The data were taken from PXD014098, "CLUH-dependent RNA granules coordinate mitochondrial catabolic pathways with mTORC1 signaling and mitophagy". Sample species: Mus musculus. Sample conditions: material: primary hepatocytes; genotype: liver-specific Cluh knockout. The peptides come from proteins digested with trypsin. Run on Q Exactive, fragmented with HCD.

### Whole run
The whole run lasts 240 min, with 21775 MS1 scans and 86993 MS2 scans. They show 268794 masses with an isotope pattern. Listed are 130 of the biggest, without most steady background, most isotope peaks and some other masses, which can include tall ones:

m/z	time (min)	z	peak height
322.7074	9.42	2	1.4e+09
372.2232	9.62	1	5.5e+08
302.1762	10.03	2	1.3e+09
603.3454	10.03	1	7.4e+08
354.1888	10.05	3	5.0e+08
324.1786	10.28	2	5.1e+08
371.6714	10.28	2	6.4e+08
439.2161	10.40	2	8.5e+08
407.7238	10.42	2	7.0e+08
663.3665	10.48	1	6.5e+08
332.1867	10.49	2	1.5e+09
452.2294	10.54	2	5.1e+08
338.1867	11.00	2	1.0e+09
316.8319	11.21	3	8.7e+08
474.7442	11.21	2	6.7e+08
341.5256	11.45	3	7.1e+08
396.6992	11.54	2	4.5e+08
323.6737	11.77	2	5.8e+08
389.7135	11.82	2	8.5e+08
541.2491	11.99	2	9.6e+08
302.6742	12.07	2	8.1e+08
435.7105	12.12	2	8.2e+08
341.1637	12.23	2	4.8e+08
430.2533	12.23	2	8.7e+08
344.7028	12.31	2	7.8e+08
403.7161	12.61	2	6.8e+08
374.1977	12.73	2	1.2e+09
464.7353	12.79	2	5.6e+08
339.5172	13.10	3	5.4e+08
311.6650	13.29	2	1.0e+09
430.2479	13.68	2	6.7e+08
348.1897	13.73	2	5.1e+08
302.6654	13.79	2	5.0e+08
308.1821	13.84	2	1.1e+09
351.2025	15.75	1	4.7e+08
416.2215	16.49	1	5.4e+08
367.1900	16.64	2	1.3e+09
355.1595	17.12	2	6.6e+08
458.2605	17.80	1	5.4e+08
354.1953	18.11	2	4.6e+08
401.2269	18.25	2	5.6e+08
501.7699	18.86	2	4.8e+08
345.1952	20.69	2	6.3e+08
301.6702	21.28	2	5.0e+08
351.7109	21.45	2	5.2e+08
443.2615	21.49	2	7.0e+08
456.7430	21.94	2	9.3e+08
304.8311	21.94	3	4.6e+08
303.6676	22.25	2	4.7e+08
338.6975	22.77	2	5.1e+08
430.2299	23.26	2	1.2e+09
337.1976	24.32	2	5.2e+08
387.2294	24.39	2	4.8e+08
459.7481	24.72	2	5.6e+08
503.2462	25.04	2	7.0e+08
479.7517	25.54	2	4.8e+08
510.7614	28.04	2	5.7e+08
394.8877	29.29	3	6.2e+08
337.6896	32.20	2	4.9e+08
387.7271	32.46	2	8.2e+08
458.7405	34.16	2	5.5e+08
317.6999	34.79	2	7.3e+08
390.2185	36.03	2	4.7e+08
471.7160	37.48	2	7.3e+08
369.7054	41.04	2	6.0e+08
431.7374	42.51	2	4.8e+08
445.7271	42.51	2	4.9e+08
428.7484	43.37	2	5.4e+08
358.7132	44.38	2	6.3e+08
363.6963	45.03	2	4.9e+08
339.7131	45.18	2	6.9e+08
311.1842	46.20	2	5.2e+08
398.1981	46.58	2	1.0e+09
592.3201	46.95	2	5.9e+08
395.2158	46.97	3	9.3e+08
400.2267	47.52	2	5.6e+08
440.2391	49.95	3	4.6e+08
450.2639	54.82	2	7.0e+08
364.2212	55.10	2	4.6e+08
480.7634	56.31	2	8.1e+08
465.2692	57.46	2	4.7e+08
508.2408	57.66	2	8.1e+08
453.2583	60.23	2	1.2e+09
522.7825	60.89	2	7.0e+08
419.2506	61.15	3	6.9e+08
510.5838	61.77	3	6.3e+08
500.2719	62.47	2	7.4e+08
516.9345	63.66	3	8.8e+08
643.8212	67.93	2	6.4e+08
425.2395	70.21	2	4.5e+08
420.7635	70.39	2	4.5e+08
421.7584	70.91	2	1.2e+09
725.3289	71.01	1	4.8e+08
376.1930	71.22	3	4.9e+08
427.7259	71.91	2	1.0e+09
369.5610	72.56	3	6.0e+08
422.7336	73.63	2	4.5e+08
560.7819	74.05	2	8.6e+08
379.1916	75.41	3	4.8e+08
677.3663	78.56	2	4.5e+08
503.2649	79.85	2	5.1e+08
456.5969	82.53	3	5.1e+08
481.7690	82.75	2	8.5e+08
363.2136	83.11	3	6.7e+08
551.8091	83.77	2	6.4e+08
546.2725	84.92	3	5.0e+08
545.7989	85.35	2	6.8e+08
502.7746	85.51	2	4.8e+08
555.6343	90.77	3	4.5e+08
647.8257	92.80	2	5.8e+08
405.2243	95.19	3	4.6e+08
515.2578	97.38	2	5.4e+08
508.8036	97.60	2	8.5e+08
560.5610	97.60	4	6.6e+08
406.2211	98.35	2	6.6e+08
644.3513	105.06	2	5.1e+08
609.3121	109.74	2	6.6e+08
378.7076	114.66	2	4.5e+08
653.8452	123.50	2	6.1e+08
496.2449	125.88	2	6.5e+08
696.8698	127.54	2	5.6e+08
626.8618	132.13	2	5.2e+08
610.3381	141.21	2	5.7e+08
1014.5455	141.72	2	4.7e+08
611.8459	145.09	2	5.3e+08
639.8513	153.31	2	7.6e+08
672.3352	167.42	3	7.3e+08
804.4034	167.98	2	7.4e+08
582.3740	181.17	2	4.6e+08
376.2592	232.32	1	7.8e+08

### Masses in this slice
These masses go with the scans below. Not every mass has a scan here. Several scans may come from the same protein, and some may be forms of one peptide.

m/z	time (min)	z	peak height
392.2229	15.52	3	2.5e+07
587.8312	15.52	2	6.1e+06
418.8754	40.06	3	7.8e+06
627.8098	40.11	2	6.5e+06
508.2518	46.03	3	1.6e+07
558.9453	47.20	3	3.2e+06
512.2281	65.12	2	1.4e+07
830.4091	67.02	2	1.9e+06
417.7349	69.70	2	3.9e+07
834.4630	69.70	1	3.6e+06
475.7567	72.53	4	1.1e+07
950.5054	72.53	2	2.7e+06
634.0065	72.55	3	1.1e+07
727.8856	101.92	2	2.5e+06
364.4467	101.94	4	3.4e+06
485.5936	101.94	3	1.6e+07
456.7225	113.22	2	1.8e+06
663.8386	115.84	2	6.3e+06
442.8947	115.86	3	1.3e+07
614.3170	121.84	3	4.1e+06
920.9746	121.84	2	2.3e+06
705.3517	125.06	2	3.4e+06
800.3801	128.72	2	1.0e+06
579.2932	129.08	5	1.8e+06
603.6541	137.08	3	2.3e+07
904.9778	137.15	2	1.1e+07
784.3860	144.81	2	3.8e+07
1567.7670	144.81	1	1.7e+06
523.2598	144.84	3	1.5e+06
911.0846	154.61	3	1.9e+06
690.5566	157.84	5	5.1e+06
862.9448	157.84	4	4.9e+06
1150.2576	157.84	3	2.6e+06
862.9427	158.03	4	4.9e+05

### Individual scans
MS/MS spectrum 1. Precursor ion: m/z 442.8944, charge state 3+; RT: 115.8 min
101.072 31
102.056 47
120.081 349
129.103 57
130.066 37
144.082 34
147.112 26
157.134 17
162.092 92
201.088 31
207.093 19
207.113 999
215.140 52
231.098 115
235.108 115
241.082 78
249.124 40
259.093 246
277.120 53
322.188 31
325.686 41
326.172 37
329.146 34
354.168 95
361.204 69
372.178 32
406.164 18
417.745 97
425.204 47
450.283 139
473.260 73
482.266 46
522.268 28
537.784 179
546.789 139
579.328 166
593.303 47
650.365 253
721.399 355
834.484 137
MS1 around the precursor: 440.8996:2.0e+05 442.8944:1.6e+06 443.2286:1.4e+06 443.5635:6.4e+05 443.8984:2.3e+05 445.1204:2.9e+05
Candidates, best first: {"SFEEIAAEFRK": "confident, 99%"}
Peak annotations: 147.112 y1 | 450.283 y3 | 579.328 y4 | 650.365 y5 | 325.686 y5++ | 721.399 y6 | 361.204 y6++ | 834.484 y7 | 417.745 y7++ | 482.266 y8++ | 546.789 y9++ | 235.108 b2 | 129.103 y1-H2O | 473.260 y8-H2O++ | 537.784 y9-H2O++ | 207.113 a2 | 201.088 AE internal | 231.098 EE-CO internal | 241.082 EE-H2O internal | 249.124 FE-CO internal | 259.093 EE internal | 277.120 FE internal | 354.168 EEI-H2O internal | 372.178 EEI internal | 406.164 FEE internal | 102.056 E immonium | 120.081 F immonium

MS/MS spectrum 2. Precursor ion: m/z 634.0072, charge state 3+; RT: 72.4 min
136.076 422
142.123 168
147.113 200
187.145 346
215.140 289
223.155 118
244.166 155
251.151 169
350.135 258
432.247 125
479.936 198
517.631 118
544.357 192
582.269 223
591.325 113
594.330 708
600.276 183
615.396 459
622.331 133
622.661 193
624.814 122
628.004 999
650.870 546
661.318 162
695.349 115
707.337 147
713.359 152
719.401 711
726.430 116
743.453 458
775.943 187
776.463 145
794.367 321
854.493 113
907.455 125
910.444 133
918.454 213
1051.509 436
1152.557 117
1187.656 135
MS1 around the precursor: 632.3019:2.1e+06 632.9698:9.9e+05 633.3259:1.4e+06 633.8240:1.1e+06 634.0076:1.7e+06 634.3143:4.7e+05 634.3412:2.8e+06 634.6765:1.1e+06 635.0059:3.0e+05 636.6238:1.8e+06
Candidates, best first: {"EGYLHIGGTTQQAQRLK": "confident, 99%"}
Peak annotations: 147.113 y1 | 544.357 y4 | 615.396 y5 | 743.453 y6 | 1187.656 y11 | 594.330 y11++ | 650.870 y12++ | 719.401 y13++ | 775.943 y14++ | 517.631 y14+++ | 350.135 b3 | 600.276 b5 | 713.359 b6 | 726.430 y6-NH3 | 854.493 y7-NH3 | 582.269 b5-H2O | 695.349 b6-H2O | 910.444 b9-H2O | 628.004 precursor-H2O+++ | 223.155 LH-CO internal | 251.151 LH internal | 136.076 Y immonium

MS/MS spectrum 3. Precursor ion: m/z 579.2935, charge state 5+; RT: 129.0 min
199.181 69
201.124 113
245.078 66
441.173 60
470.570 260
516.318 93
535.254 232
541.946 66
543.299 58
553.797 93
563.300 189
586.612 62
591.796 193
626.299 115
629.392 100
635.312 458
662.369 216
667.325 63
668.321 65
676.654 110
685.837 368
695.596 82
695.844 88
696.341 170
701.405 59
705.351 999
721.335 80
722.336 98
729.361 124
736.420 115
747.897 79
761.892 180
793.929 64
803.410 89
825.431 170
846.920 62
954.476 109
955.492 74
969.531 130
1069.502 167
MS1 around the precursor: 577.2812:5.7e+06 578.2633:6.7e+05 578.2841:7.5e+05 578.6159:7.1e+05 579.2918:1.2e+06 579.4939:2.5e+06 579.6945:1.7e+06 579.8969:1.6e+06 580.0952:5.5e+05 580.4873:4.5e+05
Candidates, best first: no peptide assigned

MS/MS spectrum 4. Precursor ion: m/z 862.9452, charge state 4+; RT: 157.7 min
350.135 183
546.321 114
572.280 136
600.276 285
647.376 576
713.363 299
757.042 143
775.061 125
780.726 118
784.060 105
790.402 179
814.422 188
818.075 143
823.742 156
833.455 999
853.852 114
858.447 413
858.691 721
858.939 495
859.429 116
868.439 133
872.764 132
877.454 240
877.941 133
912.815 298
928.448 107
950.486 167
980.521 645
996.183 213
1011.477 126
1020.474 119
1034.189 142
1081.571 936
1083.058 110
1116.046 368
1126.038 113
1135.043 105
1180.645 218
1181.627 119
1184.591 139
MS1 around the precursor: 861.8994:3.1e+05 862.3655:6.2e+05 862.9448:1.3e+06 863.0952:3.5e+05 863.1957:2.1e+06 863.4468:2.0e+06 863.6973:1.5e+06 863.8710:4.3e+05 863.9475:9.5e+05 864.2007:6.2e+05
Relative to scan 2, this peptide measures about 1548.75 Da heavier. Shared peaks include that scan's b3, b5 and b6.
Candidates, best first: {"EGYLHIGGTTQQAQRLKEEEVTFWTQSLAK": "probable, 90%"}
Peak annotations: 546.321 y5 | 647.376 y6 | 833.455 y7 | 980.521 y8 | 1081.571 y9 | 1180.645 y10 | 912.815 y24+++ | 950.486 y25+++ | 996.183 y26+++ | 350.135 b3 | 600.276 b5 | 713.363 b6 | 928.448 b9 | 877.454 b16++ | 1135.043 b20++ | 757.042 b20+++ | 1184.591 b21++ | 823.742 b22+++ | 872.764 b23+++ | 1011.477 b10-H2O | 868.439 b16-H2O++ | 1126.038 b20-H2O++ | 572.280 a5 | 858.447 precursor-H2O++++ | 858.691 precursor-NH3++++ | 858.939 precursor-NH3++++ isotope

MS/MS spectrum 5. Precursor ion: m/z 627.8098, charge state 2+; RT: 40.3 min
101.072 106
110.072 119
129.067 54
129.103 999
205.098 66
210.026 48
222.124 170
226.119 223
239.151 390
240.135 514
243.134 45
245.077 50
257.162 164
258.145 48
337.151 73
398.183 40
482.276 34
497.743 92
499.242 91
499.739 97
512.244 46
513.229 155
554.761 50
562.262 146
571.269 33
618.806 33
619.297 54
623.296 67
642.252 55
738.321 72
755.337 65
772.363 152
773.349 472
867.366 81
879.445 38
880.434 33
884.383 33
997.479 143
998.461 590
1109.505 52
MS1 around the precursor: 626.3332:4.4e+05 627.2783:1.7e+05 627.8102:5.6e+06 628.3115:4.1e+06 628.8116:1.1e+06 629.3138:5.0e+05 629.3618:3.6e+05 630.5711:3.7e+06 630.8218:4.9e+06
Candidates, best first: {"KQPQPYHN(+0.98)EL": "probable, 90%"}
Peak annotations: 513.229 y4 | 773.349 y6 | 998.461 y8 | 499.739 y8++ | 257.162 b2 | 482.276 b4 | 879.445 b7 | 497.743 b8++ | 562.262 b9++ | 243.134 y2-H2O | 755.337 y6-H2O | 884.383 y7-NH3 | 1109.505 y9-NH3 | 554.761 y9-H2O++ | 239.151 b2-H2O | 240.135 b2-NH3 | 618.806 precursor-H2O++ | 619.297 precursor-NH3++ | 226.119 QP internal | 245.077 N(+0.98)E internal | 398.183 PYH internal | 623.296 PQPYH internal | 642.252 PYHN(+0.98)E internal | 738.321 PQPYHN(+0.98) internal | 101.072 Q immonium | 110.072 H immonium

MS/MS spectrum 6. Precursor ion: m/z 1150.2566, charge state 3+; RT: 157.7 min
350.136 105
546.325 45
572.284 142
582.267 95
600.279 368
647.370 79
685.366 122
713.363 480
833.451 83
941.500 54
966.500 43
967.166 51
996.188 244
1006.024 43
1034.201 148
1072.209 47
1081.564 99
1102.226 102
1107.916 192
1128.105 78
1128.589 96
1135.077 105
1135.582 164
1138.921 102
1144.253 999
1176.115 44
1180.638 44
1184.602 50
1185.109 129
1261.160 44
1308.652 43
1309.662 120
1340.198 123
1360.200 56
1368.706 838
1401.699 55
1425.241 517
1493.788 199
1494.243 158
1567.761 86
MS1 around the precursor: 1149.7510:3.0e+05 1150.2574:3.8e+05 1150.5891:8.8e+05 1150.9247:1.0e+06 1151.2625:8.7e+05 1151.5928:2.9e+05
The same neutral mass as scan 4, in a different charge state and at about the same time. The peaks in common include that scan's b5, b6, b21++, y5, y6, y7, y9 and y10.
Candidates, best first: {"EGYLHIGGTTQQAQRLKEEEVTFWTQSLAK": "probable, 90%"}
Peak annotations: 546.325 y5 | 647.370 y6 | 833.451 y7 | 1081.564 y9 | 1180.638 y10 | 1567.761 y13 | 1261.160 y21++ | 1340.198 y23++ | 1368.706 y24++ | 1425.241 y25++ | 1493.788 y26++ | 350.136 b3 | 600.279 b5 | 713.363 b6 | 941.500 b17++ | 1006.024 b18++ | 1135.077 b20++ | 1184.602 b21++ | 1308.652 b23++ | 1401.699 b24++ | 1360.200 y24-NH3++ | 582.267 b5-H2O | 572.284 a5 | 685.366 a6 | 1144.253 precursor-H2O+++ | 1135.582 b20++ isotope | 1185.109 b21++ isotope

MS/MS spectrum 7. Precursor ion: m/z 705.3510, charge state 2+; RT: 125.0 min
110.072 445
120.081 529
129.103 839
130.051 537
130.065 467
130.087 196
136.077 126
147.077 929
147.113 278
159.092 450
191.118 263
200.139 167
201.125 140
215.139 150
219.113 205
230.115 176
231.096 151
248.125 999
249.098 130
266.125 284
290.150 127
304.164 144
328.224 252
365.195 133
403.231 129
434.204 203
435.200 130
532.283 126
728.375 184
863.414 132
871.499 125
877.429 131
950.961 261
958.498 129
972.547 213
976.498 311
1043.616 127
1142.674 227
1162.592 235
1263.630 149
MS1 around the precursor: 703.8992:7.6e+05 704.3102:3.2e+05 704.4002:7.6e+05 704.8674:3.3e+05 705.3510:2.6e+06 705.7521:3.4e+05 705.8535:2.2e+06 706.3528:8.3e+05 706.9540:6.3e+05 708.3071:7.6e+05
Candidates, best first: {"LKEEEVTFWTQ": "probable, 85%"}
Peak annotations: 147.077 y1 | 248.125 y2 | 434.204 y3 | 976.498 b8 | 1263.630 b10 | 130.051 y1-NH3 | 230.115 y2-H2O | 231.096 y2-NH3 | 958.498 b8-H2O | 201.125 VT internal | 435.200 TFW internal | 120.081 F immonium | 159.092 W immonium

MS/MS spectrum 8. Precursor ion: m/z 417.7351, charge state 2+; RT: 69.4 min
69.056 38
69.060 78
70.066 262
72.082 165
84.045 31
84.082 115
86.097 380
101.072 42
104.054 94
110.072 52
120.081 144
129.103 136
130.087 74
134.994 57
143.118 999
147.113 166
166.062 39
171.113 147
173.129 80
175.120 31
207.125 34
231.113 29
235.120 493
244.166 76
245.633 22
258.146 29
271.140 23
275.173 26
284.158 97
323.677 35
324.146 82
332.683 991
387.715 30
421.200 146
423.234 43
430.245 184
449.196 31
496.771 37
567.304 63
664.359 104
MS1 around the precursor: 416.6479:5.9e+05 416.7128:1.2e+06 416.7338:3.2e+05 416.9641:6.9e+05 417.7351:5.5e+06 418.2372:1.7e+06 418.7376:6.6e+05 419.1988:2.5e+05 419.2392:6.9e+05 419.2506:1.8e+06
Candidates, best first: {"GLPHWPK": "confident, 99%"}
Peak annotations: 147.113 y1 | 244.166 y2 | 430.245 y3 | 567.304 y4 | 284.158 y4++ | 664.359 y5 | 332.683 y5++ | 171.113 b2 | 129.103 y1-H2O | 130.087 y1-NH3 | 143.118 a2 | 207.125 PH-CO internal | 235.120 PH internal | 324.146 HW internal | 421.200 PHW internal | 70.066 P immonium | 84.082 K-NH3 immonium | 86.097 L/I immonium | 110.072 H immonium

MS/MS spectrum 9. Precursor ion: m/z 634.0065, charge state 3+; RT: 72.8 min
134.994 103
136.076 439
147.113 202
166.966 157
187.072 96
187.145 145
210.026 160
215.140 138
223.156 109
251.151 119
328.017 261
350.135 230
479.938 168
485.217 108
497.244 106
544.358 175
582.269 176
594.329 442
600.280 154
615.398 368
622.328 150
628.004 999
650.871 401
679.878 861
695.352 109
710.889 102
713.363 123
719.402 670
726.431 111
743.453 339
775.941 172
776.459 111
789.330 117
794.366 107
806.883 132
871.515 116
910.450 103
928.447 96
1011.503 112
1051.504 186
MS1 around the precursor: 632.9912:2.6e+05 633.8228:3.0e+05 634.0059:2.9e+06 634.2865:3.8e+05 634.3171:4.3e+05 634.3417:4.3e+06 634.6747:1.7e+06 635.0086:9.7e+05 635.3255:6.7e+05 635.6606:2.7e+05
Same precursor as scan 2 and at about the same time. The peaks in common include that scan's y1, y4, y5, y6, y11++, y12++, y13++ and y14++.
Candidates, best first: {"EGYLHIGGTTQQAQRLK": "confident, 99%"}
Peak annotations: 147.113 y1 | 544.358 y4 | 615.398 y5 | 743.453 y6 | 871.515 y7 | 594.329 y11++ | 650.871 y12++ | 719.402 y13++ | 775.941 y14++ | 187.072 b2 | 350.135 b3 | 600.280 b5 | 713.363 b6 | 928.447 b9 | 726.431 y6-NH3 | 710.889 y13-NH3++ | 582.269 b5-H2O | 695.352 b6-H2O | 910.450 b9-H2O | 628.004 precursor-H2O+++ | 223.156 LH-CO internal | 251.151 LH internal | 136.076 Y immonium

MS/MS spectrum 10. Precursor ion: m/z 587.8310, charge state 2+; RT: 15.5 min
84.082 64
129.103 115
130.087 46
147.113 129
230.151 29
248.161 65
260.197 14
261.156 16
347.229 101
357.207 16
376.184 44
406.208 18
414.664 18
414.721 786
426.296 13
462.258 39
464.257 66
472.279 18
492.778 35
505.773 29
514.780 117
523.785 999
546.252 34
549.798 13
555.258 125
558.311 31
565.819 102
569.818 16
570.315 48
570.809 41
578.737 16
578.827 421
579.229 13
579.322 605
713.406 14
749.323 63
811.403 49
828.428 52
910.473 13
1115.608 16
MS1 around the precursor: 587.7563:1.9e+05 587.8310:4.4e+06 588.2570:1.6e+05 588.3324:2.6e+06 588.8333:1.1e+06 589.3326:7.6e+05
Candidates, best first: {"RLRGTEDVTK": "confident, 99%"}
Peak annotations: 147.113 y1 | 248.161 y2 | 347.229 y3 | 462.258 y4 | 426.296 b3 | 713.406 b6 | 357.207 b6++ | 828.428 b7 | 414.721 b7++ | 464.257 b8++ | 514.780 b9++ | 129.103 y1-H2O | 130.087 y1-NH3 | 230.151 y2-H2O | 811.403 b7-NH3 | 406.208 b7-NH3++ | 910.473 b8-NH3 | 505.773 b9-H2O++ | 578.827 precursor-H2O++ | 579.322 precursor-NH3++ | 84.082 K-NH3 immonium

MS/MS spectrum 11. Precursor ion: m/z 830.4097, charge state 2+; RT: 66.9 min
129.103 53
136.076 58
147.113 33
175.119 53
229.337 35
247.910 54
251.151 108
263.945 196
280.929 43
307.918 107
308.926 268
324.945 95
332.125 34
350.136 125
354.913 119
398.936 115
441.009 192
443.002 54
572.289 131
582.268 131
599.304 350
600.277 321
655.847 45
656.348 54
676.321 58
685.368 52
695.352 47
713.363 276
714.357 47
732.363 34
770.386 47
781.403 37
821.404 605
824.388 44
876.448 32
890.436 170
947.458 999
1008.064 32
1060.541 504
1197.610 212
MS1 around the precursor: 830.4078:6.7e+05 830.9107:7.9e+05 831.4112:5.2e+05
Candidates, best first: {"EGYLHIGGTTQ(+0.98)QAQR": "possible, 40%", "EGYLHIGGTTQQAQ(+0.98)R": "unlikely, 30%", "EGYLHIGGTTQQ(+0.98)AQR": "unlikely, 25%"}
These differ only in where the modification sits.
Peak annotations for the first candidate: 175.119 y1 | 732.363 y6 | 890.436 y8 | 947.458 y9 | 1060.541 y10 | 1197.610 y11 | 599.304 y11++ | 655.847 y12++ | 350.136 b3 | 600.277 b5 | 713.363 b6 | 770.386 b7 | 714.357 y6-H2O | 332.125 b3-H2O | 582.268 b5-H2O | 695.352 b6-H2O | 572.289 a5 | 685.368 a6 | 821.404 precursor-H2O++ | 251.151 LH internal | 136.076 Y immonium | 656.348 y12++ isotope

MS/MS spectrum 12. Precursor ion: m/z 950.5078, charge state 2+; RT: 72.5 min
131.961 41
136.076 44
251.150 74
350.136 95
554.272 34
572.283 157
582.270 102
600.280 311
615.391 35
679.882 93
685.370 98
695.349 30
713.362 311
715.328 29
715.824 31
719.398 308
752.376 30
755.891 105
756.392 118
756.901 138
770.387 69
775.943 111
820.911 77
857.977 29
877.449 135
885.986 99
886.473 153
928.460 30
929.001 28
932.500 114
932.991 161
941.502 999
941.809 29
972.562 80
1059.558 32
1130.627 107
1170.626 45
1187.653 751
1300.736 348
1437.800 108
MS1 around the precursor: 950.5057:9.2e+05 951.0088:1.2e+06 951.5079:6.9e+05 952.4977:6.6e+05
The same neutral mass as scan 2, at another charge and at about the same time. The peaks in common include that scan's b3, b5, b6, y5, y11, y13++ and y14++.
Candidates, best first: {"EGYLHIGGTTQQAQRLK": "confident, 99%"}
Peak annotations: 615.391 y5 | 972.562 y8 | 1130.627 y10 | 1187.653 y11 | 1300.736 y12 | 1437.800 y13 | 719.398 y13++ | 775.943 y14++ | 885.986 y16++ | 350.136 b3 | 600.280 b5 | 713.362 b6 | 770.387 b7 | 928.460 b9 | 820.911 b15++ | 877.449 b16++ | 1170.626 y11-NH3 | 582.270 b5-H2O | 695.349 b6-H2O | 752.376 b7-H2O | 572.283 a5 | 685.370 a6 | 941.502 precursor-H2O++ | 251.150 LH internal | 136.076 Y immonium

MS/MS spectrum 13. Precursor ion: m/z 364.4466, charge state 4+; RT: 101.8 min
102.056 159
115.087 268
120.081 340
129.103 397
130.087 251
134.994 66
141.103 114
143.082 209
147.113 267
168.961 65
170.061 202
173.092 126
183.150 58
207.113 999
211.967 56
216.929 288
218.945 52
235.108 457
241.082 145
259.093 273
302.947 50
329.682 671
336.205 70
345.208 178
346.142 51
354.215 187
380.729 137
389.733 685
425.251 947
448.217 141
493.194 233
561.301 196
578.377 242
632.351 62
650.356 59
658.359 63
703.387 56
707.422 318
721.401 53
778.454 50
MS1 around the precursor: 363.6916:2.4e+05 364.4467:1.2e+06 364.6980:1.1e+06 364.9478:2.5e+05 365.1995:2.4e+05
Relative to scan 1, the neutral mass is about 128.10 Da heavier. Shared peaks include scan 1's b2 and y1. Moved by the same mass, divided by the ion's charge: scan 1's y3 to 578.377 (y4 here), y4 to 707.422 (y5 here), y5 to 778.454 (y6 here), y5++ to 389.733 (y6++ here), y6++ to 425.251 (y7++ here).
Candidates, best first: {"SFEEIAAEFRKK": "confident, 99%"}
Peak annotations: 147.113 y1 | 578.377 y4 | 707.422 y5 | 354.215 y5++ | 778.454 y6 | 389.733 y6++ | 425.251 y7++ | 235.108 b2 | 493.194 b4 | 129.103 y1-H2O | 130.087 y1-NH3 | 345.208 y5-H2O++ | 380.729 y6-H2O++ | 346.142 b3-H2O | 207.113 a2 | 115.087 AA-CO internal | 143.082 AA internal | 241.082 EE-H2O internal | 259.093 EE internal | 102.056 E immonium | 120.081 F immonium

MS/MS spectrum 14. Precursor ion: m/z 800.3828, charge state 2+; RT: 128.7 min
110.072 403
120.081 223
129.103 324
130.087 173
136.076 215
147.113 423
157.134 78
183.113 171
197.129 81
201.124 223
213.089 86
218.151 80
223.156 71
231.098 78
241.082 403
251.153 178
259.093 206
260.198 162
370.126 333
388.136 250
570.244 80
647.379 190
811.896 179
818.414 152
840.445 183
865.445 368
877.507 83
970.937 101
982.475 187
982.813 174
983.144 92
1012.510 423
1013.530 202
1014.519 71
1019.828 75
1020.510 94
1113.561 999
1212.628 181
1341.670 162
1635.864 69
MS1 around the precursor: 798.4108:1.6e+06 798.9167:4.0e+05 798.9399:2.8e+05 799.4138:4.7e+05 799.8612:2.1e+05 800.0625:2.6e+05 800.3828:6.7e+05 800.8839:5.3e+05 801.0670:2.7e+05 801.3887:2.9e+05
Candidates, best first: {"EEEVTFW(+31.99)TQSLAK": "probable, 90%"}
Peak annotations: 147.113 y1 | 218.151 y2 | 647.379 y6 | 865.445 y7 | 1012.510 y8 | 1113.561 y9 | 1212.628 y10 | 1341.670 y11 | 259.093 b2 | 388.136 b3 | 129.103 y1-H2O | 130.087 y1-NH3 | 201.124 y2-NH3 | 241.082 b2-H2O | 370.126 b3-H2O | 570.244 b5-H2O | 231.098 a2 | 120.081 F immonium

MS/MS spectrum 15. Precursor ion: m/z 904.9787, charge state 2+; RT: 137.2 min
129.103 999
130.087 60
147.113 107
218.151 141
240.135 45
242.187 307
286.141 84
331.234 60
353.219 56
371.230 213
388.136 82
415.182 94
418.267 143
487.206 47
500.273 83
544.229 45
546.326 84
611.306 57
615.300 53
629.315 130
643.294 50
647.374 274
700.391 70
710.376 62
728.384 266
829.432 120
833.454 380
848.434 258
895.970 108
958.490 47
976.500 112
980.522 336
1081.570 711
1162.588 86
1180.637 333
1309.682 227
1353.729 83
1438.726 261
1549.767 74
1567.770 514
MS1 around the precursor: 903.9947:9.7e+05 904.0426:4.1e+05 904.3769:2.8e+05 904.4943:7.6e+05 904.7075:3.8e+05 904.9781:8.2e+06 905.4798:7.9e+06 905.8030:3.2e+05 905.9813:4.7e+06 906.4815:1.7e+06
Relative to scan 7, this peptide measures about 399.26 Da heavier. The peaks in common include scan 7's b8. Shifted by that mass: scan 7's y1 to 546.326 (y5 here), y2 to 647.374 (y6 here), y3 to 833.454 (y7 here).
Candidates, best first: {"LKEEEVTFWTQSLAK": "confident, 99%"}
Peak annotations: 147.113 y1 | 218.151 y2 | 331.234 y3 | 418.267 y4 | 546.326 y5 | 647.374 y6 | 833.454 y7 | 980.522 y8 | 1081.570 y9 | 1180.637 y10 | 1309.682 y11 | 1438.726 y12 | 1567.770 y13 | 848.434 y14++ | 242.187 b2 | 371.230 b3 | 500.273 b4 | 629.315 b5 | 728.384 b6 | 829.432 b7 | 976.500 b8 | 1162.588 b9 | 129.103 y1-H2O | 130.087 y1-NH3 | 1549.767 y13-H2O | 353.219 b3-H2O | 611.306 b5-H2O | 710.376 b6-H2O | 958.490 b8-H2O | 700.391 a6 | 895.970 precursor-H2O++ | 388.136 EEE internal | 487.206 EEEV internal

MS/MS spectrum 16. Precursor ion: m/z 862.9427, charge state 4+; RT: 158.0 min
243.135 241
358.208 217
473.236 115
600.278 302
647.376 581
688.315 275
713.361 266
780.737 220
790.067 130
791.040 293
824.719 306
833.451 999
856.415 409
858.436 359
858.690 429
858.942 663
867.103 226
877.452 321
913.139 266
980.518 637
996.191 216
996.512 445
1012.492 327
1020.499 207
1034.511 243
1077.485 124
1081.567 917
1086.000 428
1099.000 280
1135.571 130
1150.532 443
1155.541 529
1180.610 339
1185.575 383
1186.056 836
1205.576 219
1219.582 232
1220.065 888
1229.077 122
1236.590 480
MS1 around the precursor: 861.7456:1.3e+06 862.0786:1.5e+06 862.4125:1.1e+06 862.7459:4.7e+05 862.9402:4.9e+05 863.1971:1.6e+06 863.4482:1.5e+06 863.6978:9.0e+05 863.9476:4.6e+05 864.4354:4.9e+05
Same neutral mass as scan 6, in a different charge state and at about the same time. The peaks in common include that scan's b5, b6, y6, y7 and y9.
Candidates, best first: {"EGYLHIGGTTQQAQRLKEEEVTFWTQSLAK": "probable, 90%"}
Peak annotations: 647.376 y6 | 833.451 y7 | 980.518 y8 | 1081.567 y9 | 996.191 y26+++ | 600.278 b5 | 713.361 b6 | 877.452 b16++ | 790.067 b21+++ | 858.436 precursor-H2O++++ | 858.690 precursor-NH3++++ | 858.942 precursor-NH3++++ isotope

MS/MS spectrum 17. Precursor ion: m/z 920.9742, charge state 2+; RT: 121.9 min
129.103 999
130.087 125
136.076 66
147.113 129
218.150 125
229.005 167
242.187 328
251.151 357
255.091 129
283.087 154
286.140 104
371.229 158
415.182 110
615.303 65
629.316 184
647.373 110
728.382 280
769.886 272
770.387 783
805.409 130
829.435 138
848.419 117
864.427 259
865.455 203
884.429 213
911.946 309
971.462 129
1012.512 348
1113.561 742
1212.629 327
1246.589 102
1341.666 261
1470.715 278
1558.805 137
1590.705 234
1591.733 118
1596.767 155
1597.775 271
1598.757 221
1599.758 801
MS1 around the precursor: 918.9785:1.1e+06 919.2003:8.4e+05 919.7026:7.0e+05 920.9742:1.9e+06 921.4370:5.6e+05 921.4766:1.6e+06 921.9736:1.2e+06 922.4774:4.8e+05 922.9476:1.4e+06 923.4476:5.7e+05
Relative to scan 15, this peptide measures about 31.99 Da heavier. The peaks in common include scan 15's b2, b3, b5, b6, b7, y1, y2 and y6. Shifted by that mass: that scan's y8 to 1012.512, y9 to 1113.561, y10 to 1212.629, y11 to 1341.666, y12 to 1470.715.
Candidates, best first: {"LKEEEVTFW(+31.99)TQSLAK": "probable, 90%"}
Peak annotations: 147.113 y1 | 218.150 y2 | 647.373 y6 | 1012.512 y8 | 1113.561 y9 | 1212.629 y10 | 1341.666 y11 | 1470.715 y12 | 1599.758 y13 | 864.427 y14++ | 242.187 b2 | 371.229 b3 | 629.316 b5 | 728.382 b6 | 829.435 b7 | 129.103 y1-H2O | 130.087 y1-NH3 | 848.419 y7-NH3

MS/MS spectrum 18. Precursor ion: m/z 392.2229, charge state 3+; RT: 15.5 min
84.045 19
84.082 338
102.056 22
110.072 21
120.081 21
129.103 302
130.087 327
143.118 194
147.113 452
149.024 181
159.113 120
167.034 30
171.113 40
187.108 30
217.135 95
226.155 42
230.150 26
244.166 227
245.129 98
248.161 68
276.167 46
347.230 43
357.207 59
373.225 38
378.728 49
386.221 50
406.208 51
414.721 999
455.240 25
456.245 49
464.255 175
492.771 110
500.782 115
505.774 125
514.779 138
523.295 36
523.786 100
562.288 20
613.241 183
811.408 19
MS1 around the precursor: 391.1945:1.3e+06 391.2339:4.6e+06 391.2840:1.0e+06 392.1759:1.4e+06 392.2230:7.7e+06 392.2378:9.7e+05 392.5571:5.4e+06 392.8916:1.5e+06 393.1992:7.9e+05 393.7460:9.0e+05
The same neutral mass as scan 10, at another charge and at about the same time. Recurring here: scan 10's b6++, b7++, b8++, b9++, y1, y2 and y3.
Candidates, best first: {"RLRGTEDVTK": "probable, 90%"}
Peak annotations: 147.113 y1 | 248.161 y2 | 347.230 y3 | 357.207 b6++ | 414.721 b7++ | 464.255 b8++ | 514.779 b9++ | 129.103 y1-H2O | 130.087 y1-NH3 | 230.150 y2-H2O | 811.408 b7-NH3 | 406.208 b7-NH3++ | 505.774 b9-H2O++ | 386.221 precursor-H2O+++ | 84.045 E-H2O immonium | 84.082 K-NH3 immonium | 102.056 E immonium

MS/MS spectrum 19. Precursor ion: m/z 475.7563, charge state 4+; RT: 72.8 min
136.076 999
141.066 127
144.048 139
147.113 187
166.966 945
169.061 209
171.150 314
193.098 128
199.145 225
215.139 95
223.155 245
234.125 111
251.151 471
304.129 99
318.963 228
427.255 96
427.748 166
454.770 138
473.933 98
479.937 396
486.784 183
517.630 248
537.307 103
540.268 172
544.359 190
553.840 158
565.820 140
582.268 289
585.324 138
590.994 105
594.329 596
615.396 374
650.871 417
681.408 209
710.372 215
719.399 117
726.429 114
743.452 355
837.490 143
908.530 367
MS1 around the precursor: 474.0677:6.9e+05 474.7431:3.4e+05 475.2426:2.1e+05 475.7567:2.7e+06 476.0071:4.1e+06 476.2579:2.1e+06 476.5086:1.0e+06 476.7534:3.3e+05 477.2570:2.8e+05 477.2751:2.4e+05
Same neutral mass as scan 9, in a different charge state and at about the same time. The peaks in common include scan 9's y1, y4, y5, y6, y11++, y12++ and y13++.
Candidates, best first: {"EGYLHIGGTTQQAQRLK": "confident, 99%"}
Peak annotations: 147.113 y1 | 544.359 y4 | 615.396 y5 | 743.452 y6 | 486.784 y8++ | 537.307 y9++ | 565.820 y10++ | 594.329 y11++ | 650.871 y12++ | 719.399 y13++ | 479.937 y13+++ | 517.630 y14+++ | 590.994 y16+++ | 726.429 y6-NH3 | 427.748 y7-NH3++ | 585.324 y11-H2O++ | 169.061 b2-H2O | 582.268 b5-H2O | 223.155 LH-CO internal | 251.151 LH internal | 136.076 Y immonium

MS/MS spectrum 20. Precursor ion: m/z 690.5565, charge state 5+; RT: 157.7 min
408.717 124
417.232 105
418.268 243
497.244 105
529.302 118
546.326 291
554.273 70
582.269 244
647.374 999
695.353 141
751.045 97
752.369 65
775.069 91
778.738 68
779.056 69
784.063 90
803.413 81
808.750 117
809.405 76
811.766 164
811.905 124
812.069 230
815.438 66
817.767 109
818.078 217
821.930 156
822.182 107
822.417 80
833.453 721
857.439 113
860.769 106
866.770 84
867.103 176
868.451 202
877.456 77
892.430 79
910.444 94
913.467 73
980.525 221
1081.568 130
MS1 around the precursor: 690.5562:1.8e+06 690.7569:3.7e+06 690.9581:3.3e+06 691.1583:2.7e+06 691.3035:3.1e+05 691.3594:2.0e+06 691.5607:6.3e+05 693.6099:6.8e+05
Same neutral mass as scan 6, in a different charge state and at about the same time. The peaks in common include scan 6's y5, y6, y7 and y9.
Candidates, best first: {"EGYLHIGGTTQQAQRLKEEEVTFWTQSLAK": "possible, 60%"}
Peak annotations: 418.268 y4 | 546.326 y5 | 647.374 y6 | 833.453 y7 | 417.232 y7++ | 980.525 y8 | 1081.568 y9 | 877.456 b16++ | 529.302 y5-NH3 | 815.438 y7-H2O | 408.717 y7-NH3++ | 582.269 b5-H2O | 695.353 b6-H2O | 752.369 b7-H2O | 910.444 b9-H2O | 811.905 b15-H2O++ | 868.451 b16-H2O++

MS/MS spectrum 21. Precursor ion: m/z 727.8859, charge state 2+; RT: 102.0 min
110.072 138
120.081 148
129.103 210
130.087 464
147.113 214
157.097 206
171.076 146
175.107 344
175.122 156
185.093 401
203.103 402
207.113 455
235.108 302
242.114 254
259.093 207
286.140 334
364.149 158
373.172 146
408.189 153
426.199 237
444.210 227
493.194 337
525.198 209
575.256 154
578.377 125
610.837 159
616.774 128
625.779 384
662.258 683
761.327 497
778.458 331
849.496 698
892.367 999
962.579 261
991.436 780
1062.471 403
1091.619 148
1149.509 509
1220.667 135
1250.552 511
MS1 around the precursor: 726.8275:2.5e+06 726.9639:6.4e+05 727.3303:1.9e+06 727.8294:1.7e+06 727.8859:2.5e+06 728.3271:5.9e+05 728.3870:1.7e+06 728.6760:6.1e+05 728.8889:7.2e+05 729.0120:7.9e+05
Same neutral mass as scan 13, at another charge and at about the same time. The peaks in common include scan 13's b2, b4, y1, y4 and y6.
Candidates, best first: {"SFEEIAAEFRKK": "confident, 99%"}
Peak annotations: 147.113 y1 | 578.377 y4 | 778.458 y6 | 849.496 y7 | 962.579 y8 | 1091.619 y9 | 1220.667 y10 | 610.837 y10++ | 235.108 b2 | 364.149 b3 | 493.194 b4 | 129.103 y1-H2O | 130.087 y1-NH3 | 207.113 a2 | 120.081 F immonium

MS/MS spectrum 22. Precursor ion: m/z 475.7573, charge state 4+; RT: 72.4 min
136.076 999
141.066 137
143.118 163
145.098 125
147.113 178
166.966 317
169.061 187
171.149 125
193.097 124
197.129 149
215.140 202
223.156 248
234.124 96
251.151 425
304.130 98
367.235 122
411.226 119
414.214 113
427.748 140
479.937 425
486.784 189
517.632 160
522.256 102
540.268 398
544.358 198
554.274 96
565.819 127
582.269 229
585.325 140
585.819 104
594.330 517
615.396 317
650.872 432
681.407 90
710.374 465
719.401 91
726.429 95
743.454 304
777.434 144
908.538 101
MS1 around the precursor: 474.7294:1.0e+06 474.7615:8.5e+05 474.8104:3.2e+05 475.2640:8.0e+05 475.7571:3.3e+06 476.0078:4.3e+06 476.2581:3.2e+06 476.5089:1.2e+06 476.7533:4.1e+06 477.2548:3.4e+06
The same neutral mass as scan 2, at another charge and at about the same time. Recurring here: that scan's y1, y4, y5, y6, y11++, y12++, y13++ and y14+++.
Candidates, best first: {"EGYLHIGGTTQQAQRLK": "confident, 99%"}
Peak annotations: 147.113 y1 | 544.358 y4 | 615.396 y5 | 743.454 y6 | 486.784 y8++ | 565.819 y10++ | 594.330 y11++ | 650.872 y12++ | 719.401 y13++ | 479.937 y13+++ | 517.632 y14+++ | 726.429 y6-NH3 | 427.748 y7-NH3++ | 585.325 y11-H2O++ | 585.819 y11-NH3++ | 169.061 b2-H2O | 582.269 b5-H2O | 223.156 LH-CO internal | 251.151 LH internal | 414.214 YLH internal | 136.076 Y immonium

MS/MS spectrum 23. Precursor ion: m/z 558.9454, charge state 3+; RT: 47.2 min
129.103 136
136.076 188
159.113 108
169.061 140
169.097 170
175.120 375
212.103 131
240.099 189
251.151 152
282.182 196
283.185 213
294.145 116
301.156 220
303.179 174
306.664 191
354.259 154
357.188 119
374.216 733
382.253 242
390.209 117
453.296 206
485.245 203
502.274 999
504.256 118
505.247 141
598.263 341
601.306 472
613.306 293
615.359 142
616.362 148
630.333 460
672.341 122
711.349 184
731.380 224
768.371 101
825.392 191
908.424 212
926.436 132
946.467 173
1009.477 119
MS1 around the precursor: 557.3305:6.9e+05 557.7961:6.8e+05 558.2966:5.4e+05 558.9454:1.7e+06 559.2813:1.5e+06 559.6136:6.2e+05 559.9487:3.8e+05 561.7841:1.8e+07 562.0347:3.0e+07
Candidates, best first: {"EGYLH(+15.99)IGGTTQQAQR": "likely, 70%"}
Peak annotations: 175.120 y1 | 303.179 y2 | 374.216 y3 | 502.274 y4 | 630.333 y5 | 731.380 y6 | 946.467 y9 | 357.188 y3-NH3 | 485.245 y4-NH3 | 613.306 y5-NH3 | 169.061 b2-H2O | 598.263 b5-H2O | 711.349 b6-H2O | 768.371 b7-H2O | 825.392 b8-H2O | 926.436 b9-H2O | 136.076 Y immonium

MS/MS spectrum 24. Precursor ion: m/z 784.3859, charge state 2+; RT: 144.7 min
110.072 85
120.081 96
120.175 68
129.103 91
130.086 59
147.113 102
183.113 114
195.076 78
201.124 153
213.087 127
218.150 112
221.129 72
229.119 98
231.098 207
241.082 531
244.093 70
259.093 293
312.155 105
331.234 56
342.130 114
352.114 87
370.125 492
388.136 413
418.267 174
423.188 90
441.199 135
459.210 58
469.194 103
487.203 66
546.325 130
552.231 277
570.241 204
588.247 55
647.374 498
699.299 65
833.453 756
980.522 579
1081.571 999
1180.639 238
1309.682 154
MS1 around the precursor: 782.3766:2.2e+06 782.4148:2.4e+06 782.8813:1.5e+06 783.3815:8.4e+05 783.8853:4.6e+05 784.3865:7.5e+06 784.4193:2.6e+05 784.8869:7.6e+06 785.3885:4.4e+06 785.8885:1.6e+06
Against scan 14, the neutral mass is about 31.99 Da lighter. The peaks in common include scan 14's b2, b3, y1, y2 and y6. Moved by the same mass: that scan's y7 to 833.453, y8 to 980.522, y9 to 1081.571, y10 to 1180.639, y11 to 1309.682.
Candidates, best first: {"EEEVTFWTQSLAK": "confident, 99%"}
Peak annotations: 147.113 y1 | 218.150 y2 | 331.234 y3 | 418.267 y4 | 546.325 y5 | 647.374 y6 | 833.453 y7 | 980.522 y8 | 1081.571 y9 | 1180.639 y10 | 1309.682 y11 | 259.093 b2 | 388.136 b3 | 487.203 b4 | 588.247 b5 | 129.103 y1-H2O | 130.086 y1-NH3 | 201.124 y2-NH3 | 241.082 b2-H2O | 370.125 b3-H2O | 469.194 b4-H2O | 570.241 b5-H2O | 231.098 a2 | 459.210 a4 | 229.119 EV internal | 120.081 F immonium

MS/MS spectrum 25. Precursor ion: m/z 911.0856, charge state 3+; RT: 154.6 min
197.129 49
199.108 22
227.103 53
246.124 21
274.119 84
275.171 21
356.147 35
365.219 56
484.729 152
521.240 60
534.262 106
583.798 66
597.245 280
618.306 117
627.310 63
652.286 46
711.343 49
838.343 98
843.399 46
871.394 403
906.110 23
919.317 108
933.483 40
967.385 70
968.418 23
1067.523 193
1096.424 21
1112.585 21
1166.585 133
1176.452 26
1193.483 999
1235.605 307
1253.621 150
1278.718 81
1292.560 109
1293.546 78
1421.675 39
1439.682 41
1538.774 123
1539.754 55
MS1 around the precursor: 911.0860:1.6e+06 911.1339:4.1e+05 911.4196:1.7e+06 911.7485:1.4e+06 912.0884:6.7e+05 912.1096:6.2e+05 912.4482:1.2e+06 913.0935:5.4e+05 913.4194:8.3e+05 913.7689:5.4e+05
Candidates, best first: {"VAVHEDGYPVVSWVPEEGEMMDQK": "confident, 99%"}
Peak annotations: 275.171 y2 | 521.240 y4 | 652.286 y5 | 838.343 y7 | 967.385 y8 | 1096.424 y9 | 1193.483 y10 | 597.245 y10++ | 1292.560 y11 | 871.394 b8 | 484.729 b9++ | 1067.523 b10 | 534.262 b10++ | 1166.585 b11 | 583.798 b11++ | 1253.621 b12 | 627.310 b12++ | 1439.682 b13 | 1538.774 b14 | 1176.452 y10-NH3 | 1235.605 b12-H2O | 618.306 b12-H2O++ | 1421.675 b13-H2O | 711.343 b13-H2O++ | 843.399 a8 | 197.129 PV internal | 199.108 PE-CO internal | 227.103 PE internal | 246.124 SW-CO internal | 274.119 SW internal | 356.147 PEE internal

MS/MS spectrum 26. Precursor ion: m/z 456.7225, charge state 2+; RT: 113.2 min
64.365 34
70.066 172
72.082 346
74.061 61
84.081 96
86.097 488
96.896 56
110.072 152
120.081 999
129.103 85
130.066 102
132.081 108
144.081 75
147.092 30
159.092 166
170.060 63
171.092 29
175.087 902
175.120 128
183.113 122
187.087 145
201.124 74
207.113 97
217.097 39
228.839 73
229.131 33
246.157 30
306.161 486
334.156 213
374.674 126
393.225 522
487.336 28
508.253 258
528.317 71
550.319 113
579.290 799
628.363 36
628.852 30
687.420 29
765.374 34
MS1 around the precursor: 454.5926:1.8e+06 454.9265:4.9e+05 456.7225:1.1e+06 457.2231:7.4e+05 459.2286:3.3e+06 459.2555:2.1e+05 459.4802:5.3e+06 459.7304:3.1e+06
Candidates, best first: {"FWAN(+0.98)FAR": "confident, 99%"}
Peak annotations: 175.120 y1 | 246.157 y2 | 393.225 y3 | 508.253 y4 | 579.290 y5 | 765.374 y6 | 334.156 b2 | 229.131 y2-NH3 | 374.674 y6-NH3++ | 306.161 a2 | 120.081 F immonium | 159.092 W immonium

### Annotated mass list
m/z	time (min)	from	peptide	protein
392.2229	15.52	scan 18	RLRGTEDVTK	Slc2a2
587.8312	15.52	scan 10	RLRGTEDVTK	Slc2a2
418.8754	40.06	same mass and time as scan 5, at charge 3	KQPQPYHN(+0.98)EL	Ces1f
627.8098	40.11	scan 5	KQPQPYHN(+0.98)EL	Ces1f
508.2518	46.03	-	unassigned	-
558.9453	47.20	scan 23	EGYLH(+15.99)IGGTTQQAQR (uncertain)	Ces1f, if the peptide is right
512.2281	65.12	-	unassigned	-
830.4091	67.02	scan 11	EGYLHIGGTTQ(+0.98)QAQR (site uncertain)	Ces1f
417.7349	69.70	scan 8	GLPHWPK	Ces1f
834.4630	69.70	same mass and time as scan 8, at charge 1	GLPHWPK	Ces1f
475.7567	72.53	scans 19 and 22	EGYLHIGGTTQQAQRLK	Ces1f
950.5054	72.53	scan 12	EGYLHIGGTTQQAQRLK	Ces1f
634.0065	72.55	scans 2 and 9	EGYLHIGGTTQQAQRLK	Ces1f
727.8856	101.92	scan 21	SFEEIAAEFRKK	Slc2a2
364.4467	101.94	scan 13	SFEEIAAEFRKK	Slc2a2
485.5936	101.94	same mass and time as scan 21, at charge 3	SFEEIAAEFRKK	Slc2a2
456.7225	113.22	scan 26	FWAN(+0.98)FAR	Ces1f (or a close relative)
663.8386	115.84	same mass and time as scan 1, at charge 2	SFEEIAAEFRK	Slc2a2
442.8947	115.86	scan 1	SFEEIAAEFRK	Slc2a2
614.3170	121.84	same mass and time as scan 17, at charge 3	LKEEEVTFW(+31.99)TQSLAK	Ces1f
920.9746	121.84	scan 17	LKEEEVTFW(+31.99)TQSLAK	Ces1f
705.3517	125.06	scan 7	LKEEEVTFWTQ	Ces1f
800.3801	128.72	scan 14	EEEVTFW(+31.99)TQSLAK	Ces1f
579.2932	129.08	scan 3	unassigned	-
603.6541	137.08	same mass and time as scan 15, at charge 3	LKEEEVTFWTQSLAK	Ces1f
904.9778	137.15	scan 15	LKEEEVTFWTQSLAK	Ces1f
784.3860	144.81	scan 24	EEEVTFWTQSLAK	Ces1f
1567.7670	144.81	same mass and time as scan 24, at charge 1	EEEVTFWTQSLAK	Ces1f
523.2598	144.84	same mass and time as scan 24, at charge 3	EEEVTFWTQSLAK	Ces1f
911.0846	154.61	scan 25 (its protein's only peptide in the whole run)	VAVHEDGYPVVSWVPEEGEMMDQK	Slc6a12 (rests on one peptide)
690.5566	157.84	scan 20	EGYLHIGGTTQQAQRLKEEEVTFWTQSLAK (uncertain)	Ces1f, if the peptide is right
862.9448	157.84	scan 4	EGYLHIGGTTQQAQRLKEEEVTFWTQSLAK	Ces1f
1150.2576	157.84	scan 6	EGYLHIGGTTQQAQRLKEEEVTFWTQSLAK	Ces1f
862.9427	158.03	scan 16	EGYLHIGGTTQQAQRLKEEEVTFWTQSLAK	Ces1f

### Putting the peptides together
- Scans 1, 10, 13, 18 and 21: 3 peptides of Solute carrier family 2, facilitated glucose transporter member 2 (Slc2a2, P14246). These scans cover residues 261-270 and 490-501 of its 523 residues.
- Scans 2, 4, 5, 6, 7, 8, 9, 11, 12, 14, 15, 16, 17, 19, 22, 24 and 26: 9 peptides of Carboxylesterase 1F (Ces1f, Q91WU0). These scans cover residues 497-503, 511-517 and 522-561 of its 561 residues. 1 of the peptides could also come from a close relative. Scans 20 and 23 may belong here too.